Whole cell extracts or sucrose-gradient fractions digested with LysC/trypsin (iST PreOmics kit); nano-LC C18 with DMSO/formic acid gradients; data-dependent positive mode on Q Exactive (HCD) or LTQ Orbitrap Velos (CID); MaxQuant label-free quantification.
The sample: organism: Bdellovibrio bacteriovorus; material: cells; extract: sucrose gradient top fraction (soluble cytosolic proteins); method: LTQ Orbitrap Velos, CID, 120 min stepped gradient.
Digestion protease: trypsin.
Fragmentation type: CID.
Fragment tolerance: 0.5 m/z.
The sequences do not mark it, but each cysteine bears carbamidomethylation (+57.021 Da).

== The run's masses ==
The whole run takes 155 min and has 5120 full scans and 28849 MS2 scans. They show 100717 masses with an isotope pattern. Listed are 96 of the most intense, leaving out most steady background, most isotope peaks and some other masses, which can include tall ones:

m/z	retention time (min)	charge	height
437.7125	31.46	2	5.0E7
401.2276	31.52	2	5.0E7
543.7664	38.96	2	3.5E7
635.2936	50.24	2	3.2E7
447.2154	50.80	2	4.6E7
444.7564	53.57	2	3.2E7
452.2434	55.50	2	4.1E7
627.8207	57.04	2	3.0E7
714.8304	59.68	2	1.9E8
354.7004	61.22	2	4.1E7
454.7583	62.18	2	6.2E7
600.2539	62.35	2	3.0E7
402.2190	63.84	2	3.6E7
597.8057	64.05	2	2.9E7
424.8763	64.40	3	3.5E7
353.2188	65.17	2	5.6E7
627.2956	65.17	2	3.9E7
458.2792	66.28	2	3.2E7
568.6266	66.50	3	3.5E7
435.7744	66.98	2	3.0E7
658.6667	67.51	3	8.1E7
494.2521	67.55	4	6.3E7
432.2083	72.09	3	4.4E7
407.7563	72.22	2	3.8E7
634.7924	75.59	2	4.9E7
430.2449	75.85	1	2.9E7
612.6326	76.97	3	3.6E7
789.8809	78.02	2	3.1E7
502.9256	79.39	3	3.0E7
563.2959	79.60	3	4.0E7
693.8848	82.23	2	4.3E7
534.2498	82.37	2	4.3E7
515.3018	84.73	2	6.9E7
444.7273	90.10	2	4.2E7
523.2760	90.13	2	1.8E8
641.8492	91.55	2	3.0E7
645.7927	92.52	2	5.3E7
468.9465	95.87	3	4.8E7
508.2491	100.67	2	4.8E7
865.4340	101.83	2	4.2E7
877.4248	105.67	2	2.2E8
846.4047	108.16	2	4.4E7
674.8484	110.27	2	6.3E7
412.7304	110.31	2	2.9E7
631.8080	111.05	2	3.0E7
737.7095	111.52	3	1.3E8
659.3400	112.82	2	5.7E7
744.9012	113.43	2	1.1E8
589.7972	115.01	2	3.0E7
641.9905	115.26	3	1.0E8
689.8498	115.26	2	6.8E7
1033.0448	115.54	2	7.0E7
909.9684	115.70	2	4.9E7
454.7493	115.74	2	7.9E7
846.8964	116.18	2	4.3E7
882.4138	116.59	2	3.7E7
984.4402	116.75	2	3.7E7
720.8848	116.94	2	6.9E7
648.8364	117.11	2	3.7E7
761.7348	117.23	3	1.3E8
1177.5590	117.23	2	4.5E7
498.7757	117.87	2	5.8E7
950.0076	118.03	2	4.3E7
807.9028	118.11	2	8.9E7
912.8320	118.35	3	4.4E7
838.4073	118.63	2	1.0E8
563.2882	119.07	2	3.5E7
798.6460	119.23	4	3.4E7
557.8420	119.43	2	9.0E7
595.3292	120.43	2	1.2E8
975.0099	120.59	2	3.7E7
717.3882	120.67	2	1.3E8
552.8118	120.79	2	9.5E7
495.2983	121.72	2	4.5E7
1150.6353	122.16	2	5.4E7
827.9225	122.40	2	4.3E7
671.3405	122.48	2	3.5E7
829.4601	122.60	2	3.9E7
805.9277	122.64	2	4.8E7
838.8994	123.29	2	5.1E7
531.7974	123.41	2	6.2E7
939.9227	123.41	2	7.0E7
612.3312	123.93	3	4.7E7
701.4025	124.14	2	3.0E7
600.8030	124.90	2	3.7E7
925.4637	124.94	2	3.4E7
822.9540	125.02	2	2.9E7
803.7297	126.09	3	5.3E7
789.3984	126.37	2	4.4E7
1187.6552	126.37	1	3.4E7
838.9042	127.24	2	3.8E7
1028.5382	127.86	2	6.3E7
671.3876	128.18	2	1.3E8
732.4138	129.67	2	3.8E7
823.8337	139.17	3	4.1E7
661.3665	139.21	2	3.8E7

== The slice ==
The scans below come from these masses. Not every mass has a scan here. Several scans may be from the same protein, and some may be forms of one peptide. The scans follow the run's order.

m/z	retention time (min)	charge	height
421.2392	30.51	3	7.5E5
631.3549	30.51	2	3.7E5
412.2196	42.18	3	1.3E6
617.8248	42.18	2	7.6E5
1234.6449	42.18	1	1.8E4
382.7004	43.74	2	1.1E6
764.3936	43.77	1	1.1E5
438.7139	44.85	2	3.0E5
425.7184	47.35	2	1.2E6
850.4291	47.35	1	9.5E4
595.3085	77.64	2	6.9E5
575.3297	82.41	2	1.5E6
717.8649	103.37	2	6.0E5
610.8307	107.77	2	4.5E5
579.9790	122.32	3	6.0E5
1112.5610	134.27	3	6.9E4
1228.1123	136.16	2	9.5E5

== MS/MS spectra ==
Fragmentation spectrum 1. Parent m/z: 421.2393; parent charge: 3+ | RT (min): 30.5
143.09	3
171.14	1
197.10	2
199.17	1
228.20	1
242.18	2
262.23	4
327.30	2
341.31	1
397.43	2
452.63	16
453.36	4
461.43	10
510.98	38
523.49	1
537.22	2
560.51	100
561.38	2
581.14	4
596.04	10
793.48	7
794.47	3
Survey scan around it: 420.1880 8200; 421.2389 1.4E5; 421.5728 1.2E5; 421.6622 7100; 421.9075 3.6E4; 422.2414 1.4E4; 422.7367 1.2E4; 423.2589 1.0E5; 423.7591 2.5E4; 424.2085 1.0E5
Best hit: AAVVQPGQQHVK
Match confidence: very strong
Source protein: L-glutamate gamma-semialdehyde dehydrogenase (putA, Q6MNK1)
Fragment ions: 793.48 y7; 461.43 y8(2+); 510.98 y9(2+); 560.51 y10(2+); 596.04 y11(2+); 143.09 b2; 242.18 b3; 452.63 y8-NH3(2+) or y8-H2O(2+); 794.47 y7 13C

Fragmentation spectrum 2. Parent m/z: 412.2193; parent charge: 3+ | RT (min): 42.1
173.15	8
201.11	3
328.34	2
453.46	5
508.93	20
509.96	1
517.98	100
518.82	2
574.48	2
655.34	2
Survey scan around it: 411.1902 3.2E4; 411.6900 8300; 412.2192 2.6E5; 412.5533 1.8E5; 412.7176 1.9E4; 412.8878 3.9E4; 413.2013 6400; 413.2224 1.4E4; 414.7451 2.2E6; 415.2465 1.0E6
Best hit: SIEIHPAENPK
Match confidence: strong
Source protein: L-glutamate gamma-semialdehyde dehydrogenase (putA, Q6MNK1)
Fragment ions: 655.34 y6; 453.46 y8(2+); 517.98 y9(2+); 201.11 b2; 508.93 y9-H2O(2+); 173.15 a2

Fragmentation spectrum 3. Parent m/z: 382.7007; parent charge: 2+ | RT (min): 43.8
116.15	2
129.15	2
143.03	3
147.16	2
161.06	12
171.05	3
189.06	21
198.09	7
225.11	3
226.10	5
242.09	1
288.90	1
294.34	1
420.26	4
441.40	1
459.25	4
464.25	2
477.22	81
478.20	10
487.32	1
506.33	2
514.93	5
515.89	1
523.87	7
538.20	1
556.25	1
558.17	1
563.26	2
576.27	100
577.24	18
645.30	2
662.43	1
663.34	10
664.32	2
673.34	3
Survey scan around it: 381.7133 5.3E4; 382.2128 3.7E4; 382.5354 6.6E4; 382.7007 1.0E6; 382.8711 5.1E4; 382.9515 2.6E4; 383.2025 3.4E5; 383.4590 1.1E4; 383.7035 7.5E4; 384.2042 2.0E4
Best hit: TSVGSWK
Match confidence: very strong
Source protein: Putative polyketide cyclase (Bd1923, Q6MLT2)
Fragment ions: 420.26 y3; 477.22 y4; 576.27 y5; 663.34 y6; 189.06 b2; 459.25 y4-H2O; 645.30 y6-H2O; 171.05 b2-H2O; 161.06 a2; 478.20 y4 13C; 577.24 y5 13C; 664.32 y6 13C

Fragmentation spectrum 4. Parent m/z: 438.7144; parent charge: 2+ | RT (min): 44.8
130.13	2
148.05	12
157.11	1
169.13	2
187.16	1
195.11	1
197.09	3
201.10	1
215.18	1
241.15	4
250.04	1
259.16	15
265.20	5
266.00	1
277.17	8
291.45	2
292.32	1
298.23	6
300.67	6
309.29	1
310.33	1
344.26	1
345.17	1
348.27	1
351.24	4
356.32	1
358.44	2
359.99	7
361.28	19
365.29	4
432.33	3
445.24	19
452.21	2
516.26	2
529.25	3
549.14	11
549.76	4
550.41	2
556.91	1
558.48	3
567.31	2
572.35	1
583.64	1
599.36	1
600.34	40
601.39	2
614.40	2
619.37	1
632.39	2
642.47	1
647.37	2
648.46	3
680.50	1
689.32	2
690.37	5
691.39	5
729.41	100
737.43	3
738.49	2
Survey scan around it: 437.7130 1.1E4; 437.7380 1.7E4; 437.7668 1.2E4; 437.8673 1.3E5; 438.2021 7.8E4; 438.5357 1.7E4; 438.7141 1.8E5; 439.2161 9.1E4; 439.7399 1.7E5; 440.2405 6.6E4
Best hit: RGFAPAEE
Match confidence: very strong
Source protein: L-glutamate gamma-semialdehyde dehydrogenase (putA, Q6MNK1)
Fragment ions: 148.05 y1; 277.17 y2; 445.24 y4; 361.28 b3; 432.33 b4; 529.25 b5; 600.34 b6; 729.41 b7; 259.16 y2-H2O; 197.09 b2-NH3; 601.39 b6 13C

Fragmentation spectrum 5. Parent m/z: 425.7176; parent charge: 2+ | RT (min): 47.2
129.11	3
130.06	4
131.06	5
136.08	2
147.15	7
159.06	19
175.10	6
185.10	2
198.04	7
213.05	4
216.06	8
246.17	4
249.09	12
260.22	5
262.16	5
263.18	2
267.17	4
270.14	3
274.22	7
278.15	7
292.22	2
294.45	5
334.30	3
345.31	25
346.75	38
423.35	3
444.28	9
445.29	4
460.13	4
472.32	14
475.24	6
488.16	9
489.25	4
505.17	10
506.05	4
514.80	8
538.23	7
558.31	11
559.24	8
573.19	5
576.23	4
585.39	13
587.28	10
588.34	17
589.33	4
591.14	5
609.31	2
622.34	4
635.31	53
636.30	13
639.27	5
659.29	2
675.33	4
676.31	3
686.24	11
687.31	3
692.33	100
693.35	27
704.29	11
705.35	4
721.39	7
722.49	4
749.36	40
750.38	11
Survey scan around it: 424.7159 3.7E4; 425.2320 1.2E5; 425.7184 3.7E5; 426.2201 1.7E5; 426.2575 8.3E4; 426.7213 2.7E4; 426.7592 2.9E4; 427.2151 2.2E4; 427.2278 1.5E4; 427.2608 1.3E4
Best hit: TGGPDYLK
Match confidence: very strong
Source protein: L-glutamate gamma-semialdehyde dehydrogenase (putA, Q6MNK1)
Fragment ions: 147.15 y1; 260.22 y2; 423.35 y3; 538.23 y4; 635.31 y5; 692.33 y6; 346.75 y6(2+); 749.36 y7; 159.06 b2; 216.06 b3; 591.14 b6; 704.29 b7; 129.11 y1-H2O; 130.06 y1-NH3; 675.33 y6-NH3; 198.04 b3-H2O; 573.19 b6-H2O; 686.24 b7-H2O; 131.06 a2; 136.08 Y immonium; 636.30 y5 13C; 687.31 b7-H2O 13C; 693.35 y6 13C; 705.35 b7 13C; 750.38 y7 13C

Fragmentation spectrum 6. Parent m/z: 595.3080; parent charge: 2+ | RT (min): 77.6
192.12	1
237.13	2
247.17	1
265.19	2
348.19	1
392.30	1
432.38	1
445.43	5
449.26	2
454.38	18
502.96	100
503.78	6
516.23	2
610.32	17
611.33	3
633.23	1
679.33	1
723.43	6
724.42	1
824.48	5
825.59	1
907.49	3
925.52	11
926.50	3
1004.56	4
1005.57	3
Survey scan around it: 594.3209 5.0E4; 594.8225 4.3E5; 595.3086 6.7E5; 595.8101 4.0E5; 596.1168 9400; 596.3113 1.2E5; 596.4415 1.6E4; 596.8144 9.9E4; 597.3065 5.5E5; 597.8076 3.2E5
Best hit: YTTTIAFTGSK
Match confidence: very strong
Source protein: L-glutamate gamma-semialdehyde dehydrogenase (putA, Q6MNK1)
Fragment ions: 392.30 y4; 610.32 y6; 723.43 y7; 824.48 y8; 925.52 y9; 265.19 b2; 907.49 y9-H2O; 454.38 y9-H2O(2+); 247.17 b2-H2O; 348.19 b3-H2O; 449.26 b4-H2O; 237.13 a2; 611.33 y6 13C; 724.42 y7 13C; 825.59 y8 13C; 926.50 y9 13C

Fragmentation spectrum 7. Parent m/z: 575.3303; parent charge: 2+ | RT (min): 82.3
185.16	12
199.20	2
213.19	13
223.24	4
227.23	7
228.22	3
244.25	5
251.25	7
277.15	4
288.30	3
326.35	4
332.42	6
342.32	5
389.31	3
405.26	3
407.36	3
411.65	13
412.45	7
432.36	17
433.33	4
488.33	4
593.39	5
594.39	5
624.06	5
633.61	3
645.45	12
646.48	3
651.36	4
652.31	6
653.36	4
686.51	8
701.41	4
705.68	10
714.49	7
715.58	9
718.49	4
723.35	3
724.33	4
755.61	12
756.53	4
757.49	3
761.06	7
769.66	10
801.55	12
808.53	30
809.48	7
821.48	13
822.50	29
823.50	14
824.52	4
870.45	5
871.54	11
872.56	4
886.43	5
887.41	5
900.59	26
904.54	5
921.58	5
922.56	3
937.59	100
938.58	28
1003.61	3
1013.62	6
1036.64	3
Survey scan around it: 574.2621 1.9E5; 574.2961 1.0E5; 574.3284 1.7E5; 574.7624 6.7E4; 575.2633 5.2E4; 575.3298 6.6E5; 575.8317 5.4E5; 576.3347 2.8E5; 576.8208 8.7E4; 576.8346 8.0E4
Best hit: LVEYNVSVVK
Match confidence: very strong
Source protein: Putative polyketide cyclase (Bd1923, Q6MLT2)
Fragment ions: 432.36 y4; 645.45 y6; 808.53 y7; 937.59 y8; 1036.64 y9; 213.19 b2; 342.32 b3; 718.49 b6; 904.54 b8; 1003.61 b9; 701.41 b6-NH3; 185.16 a2; 433.33 y4 13C; 646.48 y6 13C; 809.48 y7 13C; 938.58 y8 13C

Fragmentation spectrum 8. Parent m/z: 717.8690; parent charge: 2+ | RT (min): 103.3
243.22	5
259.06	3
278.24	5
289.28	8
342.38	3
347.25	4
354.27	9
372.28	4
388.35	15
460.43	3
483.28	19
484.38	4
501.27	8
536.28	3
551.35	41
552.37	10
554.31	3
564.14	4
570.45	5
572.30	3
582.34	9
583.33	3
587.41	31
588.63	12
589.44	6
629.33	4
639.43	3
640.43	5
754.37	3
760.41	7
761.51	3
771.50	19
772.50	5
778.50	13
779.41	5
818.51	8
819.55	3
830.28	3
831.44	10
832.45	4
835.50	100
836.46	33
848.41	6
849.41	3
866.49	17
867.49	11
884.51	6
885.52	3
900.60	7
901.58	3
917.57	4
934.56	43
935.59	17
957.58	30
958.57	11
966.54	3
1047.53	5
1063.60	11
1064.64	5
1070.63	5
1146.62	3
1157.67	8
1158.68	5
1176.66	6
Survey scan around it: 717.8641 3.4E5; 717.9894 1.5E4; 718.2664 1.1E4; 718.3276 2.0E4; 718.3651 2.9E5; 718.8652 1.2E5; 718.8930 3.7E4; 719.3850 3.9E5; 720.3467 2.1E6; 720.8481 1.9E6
Best hit: EELEVGNLYVNR
Match confidence: very strong
Source protein: L-glutamate gamma-semialdehyde dehydrogenase (putA, Q6MNK1)
Fragment ions: 289.28 y2; 388.35 y3; 551.35 y4; 778.50 y6; 835.50 y7; 934.56 y8; 1063.60 y9; 1176.66 y10; 259.06 b2; 372.28 b3; 501.27 b4; 771.50 b7; 884.51 b8; 1047.53 b9; 1146.62 b10; 818.51 y7-NH3; 917.57 y8-NH3; 354.27 b3-H2O; 483.28 b4-H2O; 582.34 b5-H2O; 639.43 b6-H2O; 754.37 b7-NH3; 866.49 b8-H2O; 572.30 a5; 629.33 a6; 484.38 b4-H2O 13C; 552.37 y4 13C; 772.50 b7 13C; 779.41 y6 13C; 819.55 y7-NH3 13C; 836.46 y7 13C; 885.52 b8 13C; 935.59 y8 13C; 1064.64 y9 13C

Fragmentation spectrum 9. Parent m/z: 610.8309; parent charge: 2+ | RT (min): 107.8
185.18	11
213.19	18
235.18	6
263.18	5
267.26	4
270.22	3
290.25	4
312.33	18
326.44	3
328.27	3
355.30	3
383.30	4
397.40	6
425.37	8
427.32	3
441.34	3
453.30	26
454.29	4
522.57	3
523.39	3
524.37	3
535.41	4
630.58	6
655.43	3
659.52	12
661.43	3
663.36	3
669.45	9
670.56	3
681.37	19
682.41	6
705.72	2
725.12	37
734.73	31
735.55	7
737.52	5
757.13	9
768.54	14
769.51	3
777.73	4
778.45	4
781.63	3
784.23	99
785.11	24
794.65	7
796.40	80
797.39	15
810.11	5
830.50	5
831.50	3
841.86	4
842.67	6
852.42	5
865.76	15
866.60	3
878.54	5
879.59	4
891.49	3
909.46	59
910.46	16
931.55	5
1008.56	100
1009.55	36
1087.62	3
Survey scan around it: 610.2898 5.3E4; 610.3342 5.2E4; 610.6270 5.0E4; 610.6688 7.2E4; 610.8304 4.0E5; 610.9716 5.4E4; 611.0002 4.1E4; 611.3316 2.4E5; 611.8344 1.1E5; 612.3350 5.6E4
Best hit: VIVLDEVYDR
Match confidence: very strong
Source protein: L-glutamate gamma-semialdehyde dehydrogenase (putA, Q6MNK1)
Fragment ions: 290.25 y2; 453.30 y3; 681.37 y5; 796.40 y6; 909.46 y7; 1008.56 y8; 213.19 b2; 312.33 b3; 425.37 b4; 669.45 b6; 768.54 b7; 931.55 b8; 663.36 y5-H2O; 778.45 y6-H2O; 891.49 y7-H2O; 185.18 a2; 397.40 a4; 454.29 y3 13C; 670.56 b6 13C; 682.41 y5 13C; 769.51 b7 13C; 797.39 y6 13C; 910.46 y7 13C; 1009.55 y8 13C

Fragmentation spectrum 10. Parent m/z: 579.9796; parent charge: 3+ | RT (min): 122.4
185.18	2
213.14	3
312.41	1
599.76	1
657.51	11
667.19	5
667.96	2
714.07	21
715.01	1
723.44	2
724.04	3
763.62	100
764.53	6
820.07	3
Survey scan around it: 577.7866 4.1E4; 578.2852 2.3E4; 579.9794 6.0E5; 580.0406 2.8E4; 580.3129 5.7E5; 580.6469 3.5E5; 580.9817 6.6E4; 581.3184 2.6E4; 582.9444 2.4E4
Best hit: VIVLDEVYDRFVDR
Match confidence: strong
Source protein: L-glutamate gamma-semialdehyde dehydrogenase (putA, Q6MNK1)
Fragment ions: 657.51 y10(2+); 714.07 y11(2+); 763.62 y12(2+); 820.07 y13(2+); 213.14 b2; 185.18 a2

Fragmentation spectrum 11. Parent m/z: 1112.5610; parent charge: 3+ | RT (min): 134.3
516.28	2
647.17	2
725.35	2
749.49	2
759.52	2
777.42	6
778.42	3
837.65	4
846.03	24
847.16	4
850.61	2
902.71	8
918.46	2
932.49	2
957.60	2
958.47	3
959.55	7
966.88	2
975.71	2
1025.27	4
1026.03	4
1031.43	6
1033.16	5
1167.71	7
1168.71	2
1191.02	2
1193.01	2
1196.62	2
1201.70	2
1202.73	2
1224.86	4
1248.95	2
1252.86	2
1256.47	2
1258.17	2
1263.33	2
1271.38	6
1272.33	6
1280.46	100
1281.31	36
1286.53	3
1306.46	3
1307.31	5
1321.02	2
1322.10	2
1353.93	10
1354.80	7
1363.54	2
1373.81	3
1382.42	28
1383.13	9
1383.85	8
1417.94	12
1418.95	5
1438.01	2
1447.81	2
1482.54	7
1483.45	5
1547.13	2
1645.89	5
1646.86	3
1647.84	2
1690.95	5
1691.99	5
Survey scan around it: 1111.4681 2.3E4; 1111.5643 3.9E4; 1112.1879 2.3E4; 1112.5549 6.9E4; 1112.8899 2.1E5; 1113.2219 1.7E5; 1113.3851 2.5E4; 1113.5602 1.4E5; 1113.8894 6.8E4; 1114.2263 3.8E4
Best hit: MIQEAGFPQGVINFLPGYGEEVGEYIVNHK
Match confidence: strong
Source protein: L-glutamate gamma-semialdehyde dehydrogenase (putA, Q6MNK1)
Fragment ions: 959.55 y8; 1373.81 y12; 1690.95 y15; 846.03 y15(2+); 1033.16 y18(2+); 1167.71 y21(2+); 1280.46 y23(2+); 1353.93 y24(2+); 1382.42 y25(2+); 1417.94 y26(2+); 1482.54 y27(2+); 777.42 b7; 1645.89 b15; 778.42 b7 13C; 1646.86 b15 13C; 1691.99 y15 13C

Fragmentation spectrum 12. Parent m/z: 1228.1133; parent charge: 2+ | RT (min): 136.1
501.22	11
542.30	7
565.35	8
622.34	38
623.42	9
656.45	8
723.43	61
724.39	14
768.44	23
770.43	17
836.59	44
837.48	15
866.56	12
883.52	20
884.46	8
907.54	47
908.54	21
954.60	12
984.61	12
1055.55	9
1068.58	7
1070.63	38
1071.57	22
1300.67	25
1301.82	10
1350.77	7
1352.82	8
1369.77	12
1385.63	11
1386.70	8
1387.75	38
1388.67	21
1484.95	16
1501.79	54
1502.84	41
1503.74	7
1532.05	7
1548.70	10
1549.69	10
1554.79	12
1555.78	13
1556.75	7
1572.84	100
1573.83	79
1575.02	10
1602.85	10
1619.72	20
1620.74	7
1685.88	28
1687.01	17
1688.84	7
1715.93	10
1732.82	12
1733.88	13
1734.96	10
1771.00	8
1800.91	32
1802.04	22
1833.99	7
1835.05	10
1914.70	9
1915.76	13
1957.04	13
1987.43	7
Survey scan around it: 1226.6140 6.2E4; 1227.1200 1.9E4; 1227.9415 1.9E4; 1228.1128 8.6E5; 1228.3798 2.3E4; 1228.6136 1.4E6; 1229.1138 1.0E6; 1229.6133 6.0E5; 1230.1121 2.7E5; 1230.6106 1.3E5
Best hit: NLDQALDIANSTEYALTGGVFSR
Match confidence: very strong
Source protein: L-glutamate gamma-semialdehyde dehydrogenase (putA, Q6MNK1)
Fragment ions: 565.35 y5; 622.34 y6; 723.43 y7; 836.59 y8; 907.54 y9; 1070.63 y10; 1300.67 y12; 1387.75 y13; 1501.79 y14; 1572.84 y15; 1685.88 y16; 1800.91 y17; 542.30 b5; 770.43 b7; 883.52 b8; 954.60 b9; 1068.58 b10; 1385.63 b13; 1548.70 b14; 1619.72 b15; 1732.82 b16; 1833.99 b17; 1369.77 y13-H2O; 1554.79 y15-H2O; 1555.78 y15-NH3; 866.56 b8-NH3; 1602.85 b15-NH3; 1715.93 b16-NH3; 623.42 y6 13C; 724.39 y7 13C; 837.48 y8 13C; 884.46 b8 13C; 908.54 y9 13C; 1071.57 y10 13C; 1301.82 y12 13C; 1386.70 b13 13C; 1388.67 y13 13C; 1502.84 y14 13C; 1549.69 b14 13C; 1556.75 y15-NH3 13C; 1573.83 y15 13C; 1620.74 b15 13C; 1687.01 y16 13C; 1733.88 b16 13C; 1802.04 y17 13C

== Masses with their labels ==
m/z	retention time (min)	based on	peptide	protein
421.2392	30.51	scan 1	AAVVQPGQQHVK	putA
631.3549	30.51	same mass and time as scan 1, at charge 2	AAVVQPGQQHVK	putA
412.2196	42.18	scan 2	SIEIHPAENPK	putA
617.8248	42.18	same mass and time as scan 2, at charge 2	SIEIHPAENPK	putA
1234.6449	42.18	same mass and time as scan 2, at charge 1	SIEIHPAENPK	putA
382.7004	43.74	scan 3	TSVGSWK	Putative polyketide cyclase (Q6MLT2)
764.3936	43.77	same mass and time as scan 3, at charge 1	TSVGSWK	Putative polyketide cyclase (Q6MLT2)
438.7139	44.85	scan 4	RGFAPAEE	putA
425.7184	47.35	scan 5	TGGPDYLK	putA
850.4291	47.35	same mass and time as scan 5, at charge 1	TGGPDYLK	putA
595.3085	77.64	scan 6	YTTTIAFTGSK	putA
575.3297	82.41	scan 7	LVEYNVSVVK	Putative polyketide cyclase (Q6MLT2)
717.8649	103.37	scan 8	EELEVGNLYVNR	putA
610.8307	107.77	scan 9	VIVLDEVYDR	putA
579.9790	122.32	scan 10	VIVLDEVYDRFVDR	putA
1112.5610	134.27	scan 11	MIQEAGFPQGVINFLPGYGEEVGEYIVNHK	putA
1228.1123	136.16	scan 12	NLDQALDIANSTEYALTGGVFSR	putA

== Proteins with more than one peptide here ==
- Scans 1, 2, 4, 5, 6, 8, 9, 10, 11 and 12: 10 peptides of L-glutamate gamma-semialdehyde dehydrogenase (putA, Q6MNK1). These scans cover residues 678-718, 728-739, 784-797, 804-814, 886-908, 918-929, 953-960 and 975-982 of its 982 residues.
- Scans 3 and 7: 2 peptides of Putative polyketide cyclase (Bd1923, Q6MLT2). These scans cover residues 48-57 and 85-91 of its 143 residues.